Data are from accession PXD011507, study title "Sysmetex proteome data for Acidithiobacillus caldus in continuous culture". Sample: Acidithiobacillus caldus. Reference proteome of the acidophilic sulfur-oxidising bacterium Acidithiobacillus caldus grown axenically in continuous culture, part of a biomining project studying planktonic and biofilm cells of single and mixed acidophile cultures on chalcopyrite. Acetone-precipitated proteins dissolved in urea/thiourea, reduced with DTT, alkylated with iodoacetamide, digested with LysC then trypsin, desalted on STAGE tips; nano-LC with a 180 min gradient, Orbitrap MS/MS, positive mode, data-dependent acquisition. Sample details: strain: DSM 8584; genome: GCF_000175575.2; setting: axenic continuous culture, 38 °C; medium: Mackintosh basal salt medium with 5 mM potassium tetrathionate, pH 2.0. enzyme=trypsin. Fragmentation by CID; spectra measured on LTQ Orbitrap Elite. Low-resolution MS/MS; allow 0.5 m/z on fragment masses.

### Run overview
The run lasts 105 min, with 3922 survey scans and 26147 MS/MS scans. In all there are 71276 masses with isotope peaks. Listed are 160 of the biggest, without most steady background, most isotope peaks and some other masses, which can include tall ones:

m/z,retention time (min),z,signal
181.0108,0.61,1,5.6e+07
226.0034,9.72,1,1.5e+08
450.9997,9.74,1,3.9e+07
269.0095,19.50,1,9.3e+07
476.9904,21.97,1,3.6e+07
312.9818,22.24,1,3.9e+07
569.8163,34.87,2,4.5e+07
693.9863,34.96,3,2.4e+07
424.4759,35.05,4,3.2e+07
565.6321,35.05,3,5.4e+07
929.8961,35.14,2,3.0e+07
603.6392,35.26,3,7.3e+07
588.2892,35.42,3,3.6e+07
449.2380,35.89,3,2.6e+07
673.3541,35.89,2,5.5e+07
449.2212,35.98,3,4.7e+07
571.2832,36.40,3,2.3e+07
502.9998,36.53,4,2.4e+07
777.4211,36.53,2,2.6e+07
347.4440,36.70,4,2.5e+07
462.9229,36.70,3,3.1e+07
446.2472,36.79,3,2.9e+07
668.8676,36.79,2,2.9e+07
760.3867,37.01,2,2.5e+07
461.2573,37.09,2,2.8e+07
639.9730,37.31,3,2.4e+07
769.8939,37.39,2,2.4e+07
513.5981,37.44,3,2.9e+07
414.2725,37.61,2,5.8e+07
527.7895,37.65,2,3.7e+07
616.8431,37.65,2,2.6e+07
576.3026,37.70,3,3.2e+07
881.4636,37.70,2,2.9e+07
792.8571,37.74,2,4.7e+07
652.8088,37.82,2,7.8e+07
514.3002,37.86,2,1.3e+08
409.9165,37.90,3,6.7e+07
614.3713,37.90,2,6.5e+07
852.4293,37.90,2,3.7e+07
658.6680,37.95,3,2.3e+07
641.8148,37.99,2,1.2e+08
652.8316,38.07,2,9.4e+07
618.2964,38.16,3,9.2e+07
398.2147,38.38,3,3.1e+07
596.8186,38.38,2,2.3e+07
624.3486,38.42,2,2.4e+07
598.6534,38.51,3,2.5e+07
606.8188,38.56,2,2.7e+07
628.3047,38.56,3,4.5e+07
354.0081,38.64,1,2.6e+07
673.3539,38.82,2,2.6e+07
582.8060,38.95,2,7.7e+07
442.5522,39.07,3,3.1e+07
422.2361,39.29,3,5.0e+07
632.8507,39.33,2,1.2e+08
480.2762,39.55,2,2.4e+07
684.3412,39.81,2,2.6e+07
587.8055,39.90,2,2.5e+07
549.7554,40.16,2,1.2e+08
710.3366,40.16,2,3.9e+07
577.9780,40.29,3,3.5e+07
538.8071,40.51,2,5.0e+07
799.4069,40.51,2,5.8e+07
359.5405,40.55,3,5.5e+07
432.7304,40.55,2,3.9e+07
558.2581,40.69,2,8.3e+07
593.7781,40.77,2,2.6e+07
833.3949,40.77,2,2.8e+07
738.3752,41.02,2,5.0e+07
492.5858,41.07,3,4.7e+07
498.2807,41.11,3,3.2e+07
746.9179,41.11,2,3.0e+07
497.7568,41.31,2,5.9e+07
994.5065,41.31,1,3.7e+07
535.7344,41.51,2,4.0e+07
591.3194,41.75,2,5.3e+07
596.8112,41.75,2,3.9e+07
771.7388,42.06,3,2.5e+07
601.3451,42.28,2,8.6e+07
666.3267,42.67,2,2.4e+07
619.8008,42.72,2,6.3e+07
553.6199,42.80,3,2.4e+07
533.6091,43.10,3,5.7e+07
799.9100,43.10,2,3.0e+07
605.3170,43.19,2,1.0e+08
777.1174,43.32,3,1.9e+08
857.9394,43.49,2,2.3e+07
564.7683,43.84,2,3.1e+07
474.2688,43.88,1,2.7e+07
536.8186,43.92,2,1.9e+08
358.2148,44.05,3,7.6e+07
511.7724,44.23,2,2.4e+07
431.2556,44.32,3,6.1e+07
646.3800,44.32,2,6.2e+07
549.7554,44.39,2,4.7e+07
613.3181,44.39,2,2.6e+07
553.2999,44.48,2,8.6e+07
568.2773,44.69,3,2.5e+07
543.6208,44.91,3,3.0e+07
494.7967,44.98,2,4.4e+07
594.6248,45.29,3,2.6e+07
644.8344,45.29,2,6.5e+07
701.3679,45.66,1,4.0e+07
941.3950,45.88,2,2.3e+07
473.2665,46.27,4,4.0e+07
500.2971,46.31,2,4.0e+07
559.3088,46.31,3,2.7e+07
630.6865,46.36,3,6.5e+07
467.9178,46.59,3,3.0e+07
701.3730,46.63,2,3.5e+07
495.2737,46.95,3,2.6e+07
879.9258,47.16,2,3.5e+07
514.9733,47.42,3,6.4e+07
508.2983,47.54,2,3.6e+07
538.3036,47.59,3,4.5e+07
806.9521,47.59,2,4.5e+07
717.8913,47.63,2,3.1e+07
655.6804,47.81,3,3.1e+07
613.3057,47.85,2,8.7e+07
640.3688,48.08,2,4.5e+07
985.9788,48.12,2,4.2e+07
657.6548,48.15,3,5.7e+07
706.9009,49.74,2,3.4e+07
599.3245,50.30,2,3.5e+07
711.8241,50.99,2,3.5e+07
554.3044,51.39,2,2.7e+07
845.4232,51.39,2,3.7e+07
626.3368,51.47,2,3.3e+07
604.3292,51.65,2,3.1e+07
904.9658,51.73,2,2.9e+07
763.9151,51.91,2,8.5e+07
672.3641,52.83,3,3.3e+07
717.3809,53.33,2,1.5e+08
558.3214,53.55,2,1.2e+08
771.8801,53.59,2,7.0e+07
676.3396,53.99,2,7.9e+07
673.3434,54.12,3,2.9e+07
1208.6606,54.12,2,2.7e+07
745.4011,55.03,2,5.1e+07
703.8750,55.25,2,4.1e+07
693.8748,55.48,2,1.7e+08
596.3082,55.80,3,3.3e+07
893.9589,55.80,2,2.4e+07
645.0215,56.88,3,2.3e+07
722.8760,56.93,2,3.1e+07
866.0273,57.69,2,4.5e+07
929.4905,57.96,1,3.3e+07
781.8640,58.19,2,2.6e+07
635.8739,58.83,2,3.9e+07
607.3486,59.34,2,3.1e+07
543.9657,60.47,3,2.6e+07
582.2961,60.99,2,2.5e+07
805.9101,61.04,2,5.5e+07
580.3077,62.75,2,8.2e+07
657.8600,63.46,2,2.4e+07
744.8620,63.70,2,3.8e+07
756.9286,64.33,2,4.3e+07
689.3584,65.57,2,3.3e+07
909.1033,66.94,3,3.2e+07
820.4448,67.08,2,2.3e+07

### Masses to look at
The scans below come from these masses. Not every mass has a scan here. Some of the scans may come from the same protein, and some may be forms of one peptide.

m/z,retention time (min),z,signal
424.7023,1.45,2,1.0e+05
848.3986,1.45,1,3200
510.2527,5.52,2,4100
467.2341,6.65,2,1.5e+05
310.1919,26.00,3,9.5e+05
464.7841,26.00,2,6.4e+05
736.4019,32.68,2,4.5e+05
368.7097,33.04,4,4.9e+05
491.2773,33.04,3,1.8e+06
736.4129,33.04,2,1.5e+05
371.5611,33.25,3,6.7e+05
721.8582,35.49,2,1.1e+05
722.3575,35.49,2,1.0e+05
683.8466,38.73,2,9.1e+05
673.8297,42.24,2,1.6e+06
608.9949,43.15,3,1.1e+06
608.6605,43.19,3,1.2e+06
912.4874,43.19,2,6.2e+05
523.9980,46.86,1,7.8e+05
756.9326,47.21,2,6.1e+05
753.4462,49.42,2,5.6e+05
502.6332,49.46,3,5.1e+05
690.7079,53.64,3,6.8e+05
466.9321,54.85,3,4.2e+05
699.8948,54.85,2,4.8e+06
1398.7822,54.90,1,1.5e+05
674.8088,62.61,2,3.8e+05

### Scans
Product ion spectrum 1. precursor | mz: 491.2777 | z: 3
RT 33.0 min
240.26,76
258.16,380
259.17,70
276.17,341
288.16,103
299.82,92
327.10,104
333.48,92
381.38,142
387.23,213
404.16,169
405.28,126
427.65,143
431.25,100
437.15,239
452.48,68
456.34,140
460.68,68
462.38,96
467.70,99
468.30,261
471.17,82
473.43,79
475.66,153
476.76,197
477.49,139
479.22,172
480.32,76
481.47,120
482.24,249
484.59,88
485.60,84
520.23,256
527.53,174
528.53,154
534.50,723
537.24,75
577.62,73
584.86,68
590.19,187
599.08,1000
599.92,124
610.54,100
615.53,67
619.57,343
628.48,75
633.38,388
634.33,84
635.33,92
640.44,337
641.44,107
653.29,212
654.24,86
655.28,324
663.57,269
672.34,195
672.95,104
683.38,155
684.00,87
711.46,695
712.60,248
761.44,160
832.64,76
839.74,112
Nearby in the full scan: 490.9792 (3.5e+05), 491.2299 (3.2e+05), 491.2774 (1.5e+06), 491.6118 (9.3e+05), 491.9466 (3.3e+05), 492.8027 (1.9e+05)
Best hit: LREQLAKIDEEK
Match confidence: high, 99%
Source protein: Uncharacterized protein (BAE27_02405, A0A1E7YYU1)
Identified fragments:
m/z 258.16: y2-H2O
m/z 276.17: y2
m/z 381.38: y6^2
m/z 387.23: y3-H2O
m/z 405.28: y3
m/z 473.43: y8^2
m/z 476.76: b8^2
m/z 520.23: y4
m/z 534.50: b9^2
m/z 537.24: y9^2
m/z 599.08: b10^2
m/z 633.38: y5
m/z 634.33: y5 13C
m/z 640.44: b5
m/z 641.44: b5 13C
m/z 663.57: b11^2
m/z 711.46: b6
m/z 712.60: b6 13C
m/z 761.44: y6
m/z 832.64: y7

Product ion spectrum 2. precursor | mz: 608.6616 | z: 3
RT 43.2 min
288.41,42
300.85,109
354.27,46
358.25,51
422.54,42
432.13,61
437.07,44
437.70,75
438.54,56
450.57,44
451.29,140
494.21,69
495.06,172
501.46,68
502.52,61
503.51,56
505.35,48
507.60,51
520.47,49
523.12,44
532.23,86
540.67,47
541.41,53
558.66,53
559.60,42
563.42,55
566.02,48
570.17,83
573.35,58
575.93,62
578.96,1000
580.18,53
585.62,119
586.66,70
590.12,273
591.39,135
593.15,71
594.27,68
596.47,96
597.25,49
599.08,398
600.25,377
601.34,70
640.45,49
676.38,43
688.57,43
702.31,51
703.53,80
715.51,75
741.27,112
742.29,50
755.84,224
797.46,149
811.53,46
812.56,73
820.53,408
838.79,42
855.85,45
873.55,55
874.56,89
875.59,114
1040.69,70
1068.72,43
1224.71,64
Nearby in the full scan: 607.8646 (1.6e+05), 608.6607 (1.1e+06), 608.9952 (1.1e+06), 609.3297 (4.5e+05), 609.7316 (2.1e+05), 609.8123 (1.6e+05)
Best hit: LAEGLRPDGSLDPAVASR
Match confidence: fairly high, 90%
Source protein: Exopolyphosphatase (BAE27_13540, A0A1E7YJS2)
Identified fragments:
m/z 300.85: y6^2
m/z 432.13: y4
m/z 640.45: b6
m/z 715.51: y7
m/z 755.84: y15^2
m/z 820.53: y16^2
m/z 855.85: y17^2
m/z 1224.71: b12

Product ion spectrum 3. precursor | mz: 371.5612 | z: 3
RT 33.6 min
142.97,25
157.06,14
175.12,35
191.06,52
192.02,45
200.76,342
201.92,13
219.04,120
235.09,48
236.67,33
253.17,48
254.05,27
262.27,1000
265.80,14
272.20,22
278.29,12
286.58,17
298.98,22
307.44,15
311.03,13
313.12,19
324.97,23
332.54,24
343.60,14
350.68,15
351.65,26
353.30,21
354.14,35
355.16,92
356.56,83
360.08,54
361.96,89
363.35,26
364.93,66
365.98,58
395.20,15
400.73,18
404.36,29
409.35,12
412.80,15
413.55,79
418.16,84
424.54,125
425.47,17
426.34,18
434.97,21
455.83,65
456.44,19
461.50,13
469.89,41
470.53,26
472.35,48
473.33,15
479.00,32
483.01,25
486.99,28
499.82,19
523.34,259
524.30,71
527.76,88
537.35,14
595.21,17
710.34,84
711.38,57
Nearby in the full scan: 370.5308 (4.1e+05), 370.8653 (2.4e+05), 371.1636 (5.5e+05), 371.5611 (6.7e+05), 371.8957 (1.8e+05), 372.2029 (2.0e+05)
Best hit: RRLAGSPSLR
Match confidence: medium, 65%
Not ruled out: anything else (very low, 35%)
Source protein: Uncharacterized protein (BAE27_02405, A0A1E7YYU1), if the peptide is right
Identified fragments:
m/z 175.12: y1
m/z 472.35: y4
m/z 473.33: y4 13C
m/z 479.00: y9^2

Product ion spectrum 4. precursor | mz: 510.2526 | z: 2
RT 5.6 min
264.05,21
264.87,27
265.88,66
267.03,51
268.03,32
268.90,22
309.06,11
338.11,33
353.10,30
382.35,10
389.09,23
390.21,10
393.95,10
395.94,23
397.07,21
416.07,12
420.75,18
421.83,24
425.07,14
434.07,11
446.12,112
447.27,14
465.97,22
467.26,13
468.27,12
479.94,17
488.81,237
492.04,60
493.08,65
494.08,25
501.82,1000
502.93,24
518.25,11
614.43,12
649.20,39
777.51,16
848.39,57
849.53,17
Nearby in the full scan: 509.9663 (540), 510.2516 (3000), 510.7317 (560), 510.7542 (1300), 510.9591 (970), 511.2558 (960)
Best hit: (carb)-KAQMENQK
Match confidence: fairly high, 90%
Source protein: Uncharacterized protein (BAE27_02405, A0A1E7YYU1)
Identified fragments:
m/z 353.10: b3-H2O
m/z 389.09: y3
m/z 649.20: y5
m/z 848.39: y7
m/z 849.53: y7 13C

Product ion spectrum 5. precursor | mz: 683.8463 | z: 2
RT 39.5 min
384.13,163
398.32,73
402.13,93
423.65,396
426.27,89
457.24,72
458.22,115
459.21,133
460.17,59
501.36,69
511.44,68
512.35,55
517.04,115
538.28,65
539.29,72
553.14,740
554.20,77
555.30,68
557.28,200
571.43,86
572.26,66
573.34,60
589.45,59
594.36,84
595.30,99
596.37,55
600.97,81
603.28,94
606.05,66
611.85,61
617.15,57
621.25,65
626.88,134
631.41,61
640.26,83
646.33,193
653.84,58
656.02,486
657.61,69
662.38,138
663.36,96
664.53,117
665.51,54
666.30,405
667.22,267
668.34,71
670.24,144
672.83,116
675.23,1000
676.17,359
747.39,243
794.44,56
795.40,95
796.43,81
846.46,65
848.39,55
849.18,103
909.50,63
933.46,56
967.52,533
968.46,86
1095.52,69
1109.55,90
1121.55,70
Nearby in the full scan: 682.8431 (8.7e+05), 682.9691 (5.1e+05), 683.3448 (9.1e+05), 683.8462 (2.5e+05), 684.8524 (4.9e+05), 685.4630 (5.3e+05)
Best hit: unassigned

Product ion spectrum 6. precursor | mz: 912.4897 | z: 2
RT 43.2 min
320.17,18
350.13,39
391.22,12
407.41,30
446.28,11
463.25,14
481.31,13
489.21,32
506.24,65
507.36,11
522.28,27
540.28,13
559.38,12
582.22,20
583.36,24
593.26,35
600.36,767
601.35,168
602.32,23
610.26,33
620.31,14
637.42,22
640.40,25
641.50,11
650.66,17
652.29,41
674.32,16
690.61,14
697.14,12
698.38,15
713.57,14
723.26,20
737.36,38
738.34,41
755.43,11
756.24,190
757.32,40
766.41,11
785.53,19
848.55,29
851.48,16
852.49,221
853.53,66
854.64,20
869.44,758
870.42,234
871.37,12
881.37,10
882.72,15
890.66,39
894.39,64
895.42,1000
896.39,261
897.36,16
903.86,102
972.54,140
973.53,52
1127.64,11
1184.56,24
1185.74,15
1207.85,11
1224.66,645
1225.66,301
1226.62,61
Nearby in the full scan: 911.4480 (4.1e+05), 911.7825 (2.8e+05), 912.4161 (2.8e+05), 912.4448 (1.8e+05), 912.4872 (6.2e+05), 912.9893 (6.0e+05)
Same neutral mass as scan 2, at another charge and at about the same time. Recurring here: that scan's b6, b12 and y15^2.
Best hit: LAEGLRPDGSLDPAVASR
Match confidence: fairly high, 90%
Source protein: Exopolyphosphatase (BAE27_13540, A0A1E7YJS2)
Identified fragments:
m/z 583.36: y6-NH3
m/z 600.36: y6
m/z 601.35: y6 13C
m/z 640.40: b6
m/z 641.50: b6 13C
m/z 737.36: b7
m/z 756.24: y15^2
m/z 852.49: b8
m/z 853.53: b8 13C
m/z 972.54: y10
m/z 973.53: y10 13C
m/z 1184.56: y12
m/z 1185.74: y12 13C
m/z 1224.66: b12
m/z 1225.66: b12 13C

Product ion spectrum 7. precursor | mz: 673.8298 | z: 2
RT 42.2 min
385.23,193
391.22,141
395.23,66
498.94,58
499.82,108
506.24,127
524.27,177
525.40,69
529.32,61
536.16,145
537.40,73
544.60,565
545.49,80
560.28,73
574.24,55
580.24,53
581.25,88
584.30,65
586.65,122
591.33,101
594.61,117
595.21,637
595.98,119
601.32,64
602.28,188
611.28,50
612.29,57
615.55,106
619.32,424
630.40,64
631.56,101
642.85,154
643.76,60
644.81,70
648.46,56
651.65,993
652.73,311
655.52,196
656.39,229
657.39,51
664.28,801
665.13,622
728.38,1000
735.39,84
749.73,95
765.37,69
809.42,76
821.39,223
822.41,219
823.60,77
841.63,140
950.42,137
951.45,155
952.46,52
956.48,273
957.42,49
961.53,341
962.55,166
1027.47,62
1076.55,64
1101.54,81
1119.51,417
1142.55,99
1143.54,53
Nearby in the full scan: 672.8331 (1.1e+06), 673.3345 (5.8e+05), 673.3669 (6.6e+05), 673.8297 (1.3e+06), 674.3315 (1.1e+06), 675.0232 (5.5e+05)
Best hit: no confident match

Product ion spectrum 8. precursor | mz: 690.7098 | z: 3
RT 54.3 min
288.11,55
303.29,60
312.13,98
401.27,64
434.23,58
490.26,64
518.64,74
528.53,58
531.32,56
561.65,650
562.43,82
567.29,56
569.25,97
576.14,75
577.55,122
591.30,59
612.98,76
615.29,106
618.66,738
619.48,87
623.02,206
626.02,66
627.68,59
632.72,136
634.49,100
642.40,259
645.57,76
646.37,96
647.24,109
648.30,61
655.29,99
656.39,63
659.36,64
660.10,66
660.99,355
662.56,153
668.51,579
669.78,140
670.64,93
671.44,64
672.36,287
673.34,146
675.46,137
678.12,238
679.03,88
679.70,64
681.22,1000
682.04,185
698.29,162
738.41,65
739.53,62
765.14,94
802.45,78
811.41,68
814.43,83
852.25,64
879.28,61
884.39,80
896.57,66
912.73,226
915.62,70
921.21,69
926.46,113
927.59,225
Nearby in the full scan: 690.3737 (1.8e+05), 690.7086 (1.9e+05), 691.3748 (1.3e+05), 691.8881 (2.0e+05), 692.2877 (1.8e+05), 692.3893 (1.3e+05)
Best hit: none found

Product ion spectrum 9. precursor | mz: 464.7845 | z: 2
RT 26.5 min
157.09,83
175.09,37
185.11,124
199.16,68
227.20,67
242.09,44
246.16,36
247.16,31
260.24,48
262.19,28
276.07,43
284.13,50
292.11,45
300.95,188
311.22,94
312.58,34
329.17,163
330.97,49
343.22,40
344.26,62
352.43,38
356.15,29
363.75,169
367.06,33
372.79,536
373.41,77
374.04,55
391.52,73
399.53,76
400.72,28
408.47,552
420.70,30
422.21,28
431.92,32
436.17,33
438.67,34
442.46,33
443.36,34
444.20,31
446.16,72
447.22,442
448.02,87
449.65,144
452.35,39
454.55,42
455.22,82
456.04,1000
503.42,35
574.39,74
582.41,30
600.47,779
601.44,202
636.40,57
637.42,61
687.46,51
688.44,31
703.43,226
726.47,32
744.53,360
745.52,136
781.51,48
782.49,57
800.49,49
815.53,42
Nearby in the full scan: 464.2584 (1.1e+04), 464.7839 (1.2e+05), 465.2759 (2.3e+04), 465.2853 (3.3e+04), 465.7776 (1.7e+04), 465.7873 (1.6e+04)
Best hit: LAGSPSLRK
Match confidence: high, 99%
Source protein: Uncharacterized protein (BAE27_02405, A0A1E7YYU1)
Identified fragments:
m/z 157.09: a2
m/z 185.11: b2
m/z 242.09: b3
m/z 300.95: y5^2
m/z 311.22: b4-H2O
m/z 329.17: b4
m/z 363.75: y7-H2O^2
m/z 372.79: y7^2
m/z 408.47: y8^2
m/z 456.04: precursor-H2O^2
m/z 503.42: y4
m/z 582.41: y5-H2O
m/z 600.47: y5
m/z 601.44: y5 13C
m/z 687.46: y6
m/z 726.47: y7-H2O
m/z 744.53: y7
m/z 745.52: y7 13C
m/z 782.49: b8
m/z 815.53: y8

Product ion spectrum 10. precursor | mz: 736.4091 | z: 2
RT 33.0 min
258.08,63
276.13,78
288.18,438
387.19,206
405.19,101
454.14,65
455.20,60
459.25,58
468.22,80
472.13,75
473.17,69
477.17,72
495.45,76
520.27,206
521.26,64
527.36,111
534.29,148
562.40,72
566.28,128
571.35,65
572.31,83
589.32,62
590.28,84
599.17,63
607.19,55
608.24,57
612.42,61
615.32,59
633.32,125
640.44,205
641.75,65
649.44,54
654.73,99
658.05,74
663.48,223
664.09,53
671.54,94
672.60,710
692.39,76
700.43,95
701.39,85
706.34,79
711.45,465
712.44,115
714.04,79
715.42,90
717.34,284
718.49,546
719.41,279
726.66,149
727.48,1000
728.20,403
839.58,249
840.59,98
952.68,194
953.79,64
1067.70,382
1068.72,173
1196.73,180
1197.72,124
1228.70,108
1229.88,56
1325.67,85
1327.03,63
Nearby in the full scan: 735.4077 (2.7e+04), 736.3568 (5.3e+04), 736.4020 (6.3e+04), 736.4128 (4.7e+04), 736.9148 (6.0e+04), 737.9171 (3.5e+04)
Same neutral mass as scan 1, at another charge and at about the same time. The peaks in common include that scan's b5, b6, b11^2, y2, y3, y4 and y5.
Best hit: LREQLAKIDEEK
Match confidence: high, 99%
Source protein: Uncharacterized protein (BAE27_02405, A0A1E7YYU1)
Identified fragments:
m/z 276.13: y2
m/z 387.19: y3-H2O
m/z 405.19: y3
m/z 520.27: y4
m/z 521.26: y4 13C
m/z 527.36: b4
m/z 612.42: a5
m/z 615.32: y5-H2O
m/z 633.32: y5
m/z 640.44: b5
m/z 663.48: b11^2
m/z 711.45: b6
m/z 712.44: b6 13C
m/z 727.48: precursor-H2O^2
m/z 839.58: b7
m/z 840.59: b7 13C
m/z 952.68: b8
m/z 953.79: b8 13C
m/z 1067.70: b9
m/z 1068.72: b9 13C
m/z 1196.73: b10
m/z 1197.72: b10 13C
m/z 1325.67: b11

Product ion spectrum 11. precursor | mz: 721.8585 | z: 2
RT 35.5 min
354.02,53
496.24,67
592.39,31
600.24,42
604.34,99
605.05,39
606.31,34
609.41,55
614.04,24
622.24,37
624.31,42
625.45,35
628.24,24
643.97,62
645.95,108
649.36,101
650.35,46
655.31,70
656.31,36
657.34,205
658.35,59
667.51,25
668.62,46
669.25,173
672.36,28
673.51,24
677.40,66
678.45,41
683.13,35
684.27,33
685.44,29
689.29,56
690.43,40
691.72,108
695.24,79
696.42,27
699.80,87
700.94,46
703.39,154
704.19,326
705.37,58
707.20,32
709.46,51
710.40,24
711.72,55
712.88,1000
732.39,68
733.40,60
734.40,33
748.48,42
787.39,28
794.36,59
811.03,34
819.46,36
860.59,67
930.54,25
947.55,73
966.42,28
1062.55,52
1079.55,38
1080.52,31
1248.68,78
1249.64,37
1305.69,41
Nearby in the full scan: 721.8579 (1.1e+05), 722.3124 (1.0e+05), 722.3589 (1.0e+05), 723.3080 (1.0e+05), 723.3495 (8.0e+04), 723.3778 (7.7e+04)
Best hit: HGWDQAVGSSGTIK
Match confidence: high, 99%
Source protein: Exopolyphosphatase (BAE27_13540, A0A1E7YJS2)
Identified fragments:
m/z 496.24: b4
m/z 592.39: y6
m/z 606.31: b5-H2O
m/z 624.31: b5
m/z 649.36: y7
m/z 650.35: y7 13C
m/z 695.24: b6
m/z 696.42: b6 13C
m/z 712.88: precursor-H2O^2
m/z 748.48: y8
m/z 794.36: b7
m/z 819.46: y9
m/z 930.54: y10-NH3
m/z 947.55: y10
m/z 1062.55: y11
m/z 1248.68: y12
m/z 1249.64: y12 13C
m/z 1305.69: y13

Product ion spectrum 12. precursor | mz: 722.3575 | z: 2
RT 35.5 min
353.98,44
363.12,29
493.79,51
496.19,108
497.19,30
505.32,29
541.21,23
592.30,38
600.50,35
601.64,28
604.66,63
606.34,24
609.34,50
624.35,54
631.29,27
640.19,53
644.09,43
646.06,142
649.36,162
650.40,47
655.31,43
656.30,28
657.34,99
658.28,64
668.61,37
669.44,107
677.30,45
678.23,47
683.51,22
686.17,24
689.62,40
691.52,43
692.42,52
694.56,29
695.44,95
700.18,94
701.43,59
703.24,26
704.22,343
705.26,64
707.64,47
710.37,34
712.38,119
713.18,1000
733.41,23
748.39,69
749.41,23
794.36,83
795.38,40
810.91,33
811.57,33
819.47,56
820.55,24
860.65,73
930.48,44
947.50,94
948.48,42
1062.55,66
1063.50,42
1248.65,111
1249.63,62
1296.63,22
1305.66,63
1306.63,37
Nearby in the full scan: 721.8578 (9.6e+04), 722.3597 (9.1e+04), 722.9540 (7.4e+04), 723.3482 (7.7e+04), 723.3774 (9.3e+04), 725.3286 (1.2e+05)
Best hit: HGWDQAVGSSGTIK via the M+1 peak
Match confidence: high, 99%
Source protein: Exopolyphosphatase (BAE27_13540, A0A1E7YJS2)
Identified fragments:
m/z 363.12: b3-H2O
m/z 496.19: b4
m/z 497.19: b4 13C
m/z 505.32: y5
m/z 592.30: y6
m/z 606.34: b5-H2O
m/z 624.35: b5
m/z 631.29: y7-H2O
m/z 649.36: y7
m/z 650.40: y7 13C
m/z 677.30: b6-H2O
m/z 678.23: b6-NH3
m/z 695.44: b6
m/z 713.18: precursor-H2O^2
m/z 748.39: y8
m/z 749.41: y8 13C
m/z 794.36: b7
m/z 795.38: b7 13C
m/z 819.47: y9
m/z 820.55: y9 13C
m/z 930.48: y10-NH3
m/z 947.50: y10
m/z 948.48: y10 13C
m/z 1062.55: y11
m/z 1063.50: y11 13C
m/z 1248.65: y12
m/z 1249.63: y12 13C
m/z 1296.63: b13
m/z 1305.66: y13
m/z 1306.63: y13 13C

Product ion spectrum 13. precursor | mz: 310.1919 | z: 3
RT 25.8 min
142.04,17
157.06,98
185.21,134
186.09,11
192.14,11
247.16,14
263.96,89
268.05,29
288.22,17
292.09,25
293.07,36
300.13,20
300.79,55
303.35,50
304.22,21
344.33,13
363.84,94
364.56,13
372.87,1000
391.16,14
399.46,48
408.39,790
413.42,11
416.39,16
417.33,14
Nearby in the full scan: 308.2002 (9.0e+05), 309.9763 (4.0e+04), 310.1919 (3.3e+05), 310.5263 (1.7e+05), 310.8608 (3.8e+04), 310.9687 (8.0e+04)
Same neutral mass as scan 9, in a different charge state. Recurring here: scan 9's b2, y5^2, y7^2 and y8^2.
Best hit: LAGSPSLRK
Match confidence: high, 99%
Source protein: Uncharacterized protein (BAE27_02405, A0A1E7YYU1)
Identified fragments:
m/z 157.06: a2
m/z 185.21: b2
m/z 300.79: y5^2
m/z 303.35: y2
m/z 363.84: y7-H2O^2
m/z 372.87: y7^2
m/z 408.39: y8^2

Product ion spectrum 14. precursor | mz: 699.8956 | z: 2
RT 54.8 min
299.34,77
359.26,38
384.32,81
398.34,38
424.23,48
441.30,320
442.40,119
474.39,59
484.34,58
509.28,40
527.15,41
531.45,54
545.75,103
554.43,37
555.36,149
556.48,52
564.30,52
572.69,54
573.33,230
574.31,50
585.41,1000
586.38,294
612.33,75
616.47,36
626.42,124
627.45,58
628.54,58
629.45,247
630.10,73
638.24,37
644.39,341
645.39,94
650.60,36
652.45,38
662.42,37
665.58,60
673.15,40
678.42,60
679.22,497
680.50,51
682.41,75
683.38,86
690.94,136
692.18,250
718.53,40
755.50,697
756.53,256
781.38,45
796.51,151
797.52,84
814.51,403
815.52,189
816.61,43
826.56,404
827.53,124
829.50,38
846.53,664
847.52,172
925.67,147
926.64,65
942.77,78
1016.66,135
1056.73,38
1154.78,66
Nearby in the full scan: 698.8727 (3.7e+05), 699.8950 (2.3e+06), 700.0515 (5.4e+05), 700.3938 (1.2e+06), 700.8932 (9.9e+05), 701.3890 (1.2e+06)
Best hit: LASAMVAGIPEAIR
Match confidence: high, 99%
Source protein: Orotate phosphoribosyltransferase (pyrE, A0A1E7YNA6)
Identified fragments:
m/z 359.26: y3
m/z 474.39: b5
m/z 555.36: b6-H2O
m/z 556.48: b6-H2O 13C
m/z 573.33: b6
m/z 574.31: b6 13C
m/z 585.41: y5
m/z 586.38: y5 13C
m/z 626.42: b7-H2O
m/z 627.45: b7-H2O 13C
m/z 644.39: b7
m/z 645.39: b7 13C
m/z 680.50: y6-H2O
m/z 683.38: b8-H2O
m/z 690.94: precursor-H2O^2
m/z 755.50: y7
m/z 756.53: y7 13C
m/z 796.51: b9-H2O
m/z 797.52: b9-H2O 13C
m/z 814.51: b9
m/z 815.52: b9 13C
m/z 826.56: y8
m/z 827.53: y8 13C
m/z 925.67: y9
m/z 926.64: y9 13C
m/z 1056.73: y10

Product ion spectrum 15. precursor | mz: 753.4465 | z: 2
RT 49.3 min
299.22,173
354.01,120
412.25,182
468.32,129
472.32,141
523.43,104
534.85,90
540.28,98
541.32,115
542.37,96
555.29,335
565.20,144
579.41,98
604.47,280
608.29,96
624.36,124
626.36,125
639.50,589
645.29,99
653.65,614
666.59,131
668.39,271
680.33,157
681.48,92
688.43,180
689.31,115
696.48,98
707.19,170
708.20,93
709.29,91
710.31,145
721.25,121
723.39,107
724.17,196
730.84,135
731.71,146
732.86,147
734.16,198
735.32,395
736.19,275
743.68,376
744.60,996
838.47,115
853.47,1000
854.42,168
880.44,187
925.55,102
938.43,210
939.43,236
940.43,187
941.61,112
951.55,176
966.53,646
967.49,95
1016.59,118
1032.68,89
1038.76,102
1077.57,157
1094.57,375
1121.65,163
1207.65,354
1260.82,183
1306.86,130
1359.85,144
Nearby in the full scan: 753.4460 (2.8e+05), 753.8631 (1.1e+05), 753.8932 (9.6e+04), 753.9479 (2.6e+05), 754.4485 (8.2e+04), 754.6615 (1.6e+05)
Best hit: AQVLQLGQISALHK
Match confidence: high, 99%
Source protein: Exopolyphosphatase (BAE27_13540, A0A1E7YJS2)
Identified fragments:
m/z 299.22: b3
m/z 412.25: b4
m/z 468.32: y4
m/z 540.28: b5
m/z 555.29: y5
m/z 604.47: y11^2
m/z 668.39: y6
m/z 710.31: b7
m/z 744.60: precursor-H2O^2
m/z 838.47: b8
m/z 853.47: y8
m/z 854.42: y8 13C
m/z 951.55: b9
m/z 966.53: y9
m/z 967.49: y9 13C
m/z 1077.57: y10-NH3
m/z 1094.57: y10
m/z 1207.65: y11
m/z 1306.86: y12
m/z 1359.85: b13

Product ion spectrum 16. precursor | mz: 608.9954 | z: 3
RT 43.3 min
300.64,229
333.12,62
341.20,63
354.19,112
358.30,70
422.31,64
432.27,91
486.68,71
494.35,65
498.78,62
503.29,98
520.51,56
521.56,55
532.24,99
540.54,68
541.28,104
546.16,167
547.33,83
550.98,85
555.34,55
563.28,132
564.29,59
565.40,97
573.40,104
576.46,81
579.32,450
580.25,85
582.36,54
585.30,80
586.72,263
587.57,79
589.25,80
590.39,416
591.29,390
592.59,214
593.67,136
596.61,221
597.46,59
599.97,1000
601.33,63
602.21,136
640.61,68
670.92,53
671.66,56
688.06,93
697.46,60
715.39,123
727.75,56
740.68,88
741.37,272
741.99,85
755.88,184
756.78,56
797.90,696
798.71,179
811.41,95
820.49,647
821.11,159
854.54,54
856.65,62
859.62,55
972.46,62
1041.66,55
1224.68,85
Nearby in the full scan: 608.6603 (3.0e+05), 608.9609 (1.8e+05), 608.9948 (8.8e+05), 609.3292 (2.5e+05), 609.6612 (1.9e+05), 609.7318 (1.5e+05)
Best hit: LAEGLRPDGSLDPAVASR via the M+1 peak
Match confidence: high, 99%
Source protein: Exopolyphosphatase (BAE27_13540, A0A1E7YJS2)
Identified fragments:
m/z 300.64: y6^2
m/z 333.12: y3
m/z 358.30: y7^2
m/z 432.27: y4
m/z 486.68: y10^2
m/z 503.29: y5
m/z 555.34: b11^2
m/z 582.36: y6-H2O
m/z 670.92: y13^2
m/z 688.06: b14-H2O^2
m/z 715.39: y7
m/z 755.88: y15^2
m/z 811.41: y8-NH3 or y16-H2O^2
m/z 820.49: y16^2
m/z 972.46: y10
m/z 1224.68: b12

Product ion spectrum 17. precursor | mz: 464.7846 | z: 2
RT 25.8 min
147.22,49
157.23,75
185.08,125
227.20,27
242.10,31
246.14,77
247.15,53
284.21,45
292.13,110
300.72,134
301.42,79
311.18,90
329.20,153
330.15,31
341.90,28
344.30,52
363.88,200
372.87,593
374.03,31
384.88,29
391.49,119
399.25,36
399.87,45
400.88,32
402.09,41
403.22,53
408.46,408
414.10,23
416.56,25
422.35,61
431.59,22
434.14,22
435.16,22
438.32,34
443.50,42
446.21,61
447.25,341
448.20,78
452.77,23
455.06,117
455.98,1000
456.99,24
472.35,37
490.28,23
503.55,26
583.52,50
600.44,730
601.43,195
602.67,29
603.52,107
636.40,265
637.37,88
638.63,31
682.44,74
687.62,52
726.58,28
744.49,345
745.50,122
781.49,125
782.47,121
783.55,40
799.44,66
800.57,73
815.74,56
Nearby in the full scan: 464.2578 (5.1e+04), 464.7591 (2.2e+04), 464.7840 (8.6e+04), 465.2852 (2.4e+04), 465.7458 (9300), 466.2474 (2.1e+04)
The same precursor as scan 9. The peaks in common include scan 9's b3, b4, b8, y5, y5^2, y7, y7^2 and y8^2.
Best hit: LAGSPSLRK
Match confidence: high, 99%
Source protein: Uncharacterized protein (BAE27_02405, A0A1E7YYU1)
Identified fragments:
m/z 147.22: y1
m/z 157.23: a2
m/z 185.08: b2
m/z 242.10: b3
m/z 300.72: y5^2
m/z 311.18: b4-H2O
m/z 329.20: b4
m/z 363.88: y7-H2O^2
m/z 372.87: y7^2
m/z 408.46: y8^2
m/z 455.98: precursor-H2O^2
m/z 600.44: y5
m/z 601.43: y5 13C
m/z 744.49: y7
m/z 745.50: y7 13C
m/z 782.47: b8
m/z 783.55: b8 13C

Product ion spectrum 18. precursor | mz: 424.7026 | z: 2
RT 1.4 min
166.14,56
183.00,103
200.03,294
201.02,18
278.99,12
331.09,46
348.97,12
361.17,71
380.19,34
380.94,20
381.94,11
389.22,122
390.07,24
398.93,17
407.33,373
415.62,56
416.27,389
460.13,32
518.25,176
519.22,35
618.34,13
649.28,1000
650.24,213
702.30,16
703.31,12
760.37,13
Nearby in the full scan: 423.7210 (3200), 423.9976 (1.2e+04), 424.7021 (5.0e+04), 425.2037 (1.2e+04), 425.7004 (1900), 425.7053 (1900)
Best hit: AQMENQK
Match confidence: high, 99%
Source protein: Uncharacterized protein (BAE27_02405, A0A1E7YYU1)
Identified fragments:
m/z 183.00: b2-NH3
m/z 200.03: b2
m/z 331.09: b3
m/z 380.19: y6-H2O^2
m/z 389.22: y3
m/z 390.07: y3 13C
m/z 415.62: precursor-H2O^2
m/z 460.13: b4
m/z 518.25: y4
m/z 519.22: y4 13C
m/z 649.28: y5
m/z 650.24: y5 13C
m/z 702.30: b6

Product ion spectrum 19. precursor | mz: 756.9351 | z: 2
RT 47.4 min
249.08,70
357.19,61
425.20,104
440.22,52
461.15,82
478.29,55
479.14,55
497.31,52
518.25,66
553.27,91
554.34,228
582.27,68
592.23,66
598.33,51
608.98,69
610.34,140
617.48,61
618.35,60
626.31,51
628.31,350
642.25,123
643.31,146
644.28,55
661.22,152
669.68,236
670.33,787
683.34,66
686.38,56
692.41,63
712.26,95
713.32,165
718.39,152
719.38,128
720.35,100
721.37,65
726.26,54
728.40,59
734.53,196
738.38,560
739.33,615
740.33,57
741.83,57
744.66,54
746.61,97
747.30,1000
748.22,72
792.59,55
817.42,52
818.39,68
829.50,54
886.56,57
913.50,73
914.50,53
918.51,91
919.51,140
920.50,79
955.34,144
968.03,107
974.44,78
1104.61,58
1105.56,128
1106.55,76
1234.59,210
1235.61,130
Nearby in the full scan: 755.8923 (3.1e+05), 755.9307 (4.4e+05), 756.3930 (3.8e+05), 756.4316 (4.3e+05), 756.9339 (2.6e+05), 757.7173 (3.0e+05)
Best hit: no confident match

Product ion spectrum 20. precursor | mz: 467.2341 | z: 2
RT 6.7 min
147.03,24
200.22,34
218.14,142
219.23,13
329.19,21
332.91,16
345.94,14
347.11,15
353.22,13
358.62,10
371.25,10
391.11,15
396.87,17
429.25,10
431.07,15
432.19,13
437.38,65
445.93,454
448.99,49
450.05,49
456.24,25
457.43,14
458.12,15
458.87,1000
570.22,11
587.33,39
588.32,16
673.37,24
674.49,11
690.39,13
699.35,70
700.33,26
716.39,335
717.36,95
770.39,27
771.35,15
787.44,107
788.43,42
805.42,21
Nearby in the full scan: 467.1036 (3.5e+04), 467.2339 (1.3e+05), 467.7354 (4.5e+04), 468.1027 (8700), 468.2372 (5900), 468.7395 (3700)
Best hit: (carb)-RQQMEAK
Match confidence: fairly high, 85%
Not ruled out: anything else (very low, 15%)
Source protein: Uncharacterized protein (BAE27_02405, A0A1E7YYU1)
Identified fragments:
m/z 147.03: y1
m/z 218.14: y2
m/z 329.19: y3-H2O
m/z 456.24: b3
m/z 587.33: b4
m/z 699.35: b5-NH3
m/z 700.33: b5-NH3 13C
m/z 716.39: b5
m/z 770.39: b6-NH3
m/z 771.35: b6-NH3 13C
m/z 787.44: b6
m/z 788.43: b6 13C

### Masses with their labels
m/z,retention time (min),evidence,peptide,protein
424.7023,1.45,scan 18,AQMENQK,Uncharacterized protein (A0A1E7YYU1)
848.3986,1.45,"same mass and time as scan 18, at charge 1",AQMENQK,Uncharacterized protein (A0A1E7YYU1)
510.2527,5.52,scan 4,(carb)-KAQMENQK,Uncharacterized protein (A0A1E7YYU1)
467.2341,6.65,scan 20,(carb)-RQQMEAK,Uncharacterized protein (A0A1E7YYU1)
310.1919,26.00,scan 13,LAGSPSLRK,Uncharacterized protein (A0A1E7YYU1)
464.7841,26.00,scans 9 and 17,LAGSPSLRK,Uncharacterized protein (A0A1E7YYU1)
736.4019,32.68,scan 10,LREQLAKIDEEK,Uncharacterized protein (A0A1E7YYU1)
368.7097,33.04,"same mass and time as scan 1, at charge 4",LREQLAKIDEEK,Uncharacterized protein (A0A1E7YYU1)
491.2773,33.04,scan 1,LREQLAKIDEEK,Uncharacterized protein (A0A1E7YYU1)
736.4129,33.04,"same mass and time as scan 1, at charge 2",LREQLAKIDEEK,Uncharacterized protein (A0A1E7YYU1)
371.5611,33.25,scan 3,RRLAGSPSLR (uncertain),"Uncharacterized protein (A0A1E7YYU1), if the peptide is right"
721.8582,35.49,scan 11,HGWDQAVGSSGTIK,Exopolyphosphatase (A0A1E7YJS2)
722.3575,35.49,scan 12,HGWDQAVGSSGTIK via the M+1 peak,Exopolyphosphatase (A0A1E7YJS2)
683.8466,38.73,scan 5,not assigned,-
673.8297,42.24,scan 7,not assigned,-
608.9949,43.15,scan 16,LAEGLRPDGSLDPAVASR via the M+1 peak,Exopolyphosphatase (A0A1E7YJS2)
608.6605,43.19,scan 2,LAEGLRPDGSLDPAVASR,Exopolyphosphatase (A0A1E7YJS2)
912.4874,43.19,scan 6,LAEGLRPDGSLDPAVASR,Exopolyphosphatase (A0A1E7YJS2)
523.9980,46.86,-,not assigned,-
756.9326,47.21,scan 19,not assigned,-
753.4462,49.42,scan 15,AQVLQLGQISALHK,Exopolyphosphatase (A0A1E7YJS2)
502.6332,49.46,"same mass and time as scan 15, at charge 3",AQVLQLGQISALHK,Exopolyphosphatase (A0A1E7YJS2)
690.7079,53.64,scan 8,not assigned,-
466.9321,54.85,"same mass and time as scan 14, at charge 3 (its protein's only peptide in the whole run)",LASAMVAGIPEAIR,pyrE (rests on one peptide)
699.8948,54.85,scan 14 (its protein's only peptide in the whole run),LASAMVAGIPEAIR,pyrE (rests on one peptide)
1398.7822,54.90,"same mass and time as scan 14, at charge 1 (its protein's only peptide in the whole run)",LASAMVAGIPEAIR,pyrE (rests on one peptide)
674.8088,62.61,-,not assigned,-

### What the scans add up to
- Scans 1, 4, 9, 10, 13, 17, 18 and 20: 5 peptides of Uncharacterized protein (BAE27_02405, A0A1E7YYU1). These scans cover residues 24-42 and 45-60 of its 119 residues. Scan 3 may belong here too.
- Scans 2, 6, 11, 12, 15 and 16: 3 peptides of Exopolyphosphatase (BAE27_13540, A0A1E7YJS2). These scans cover residues 47-64, 210-223 and 248-261 of its 502 residues.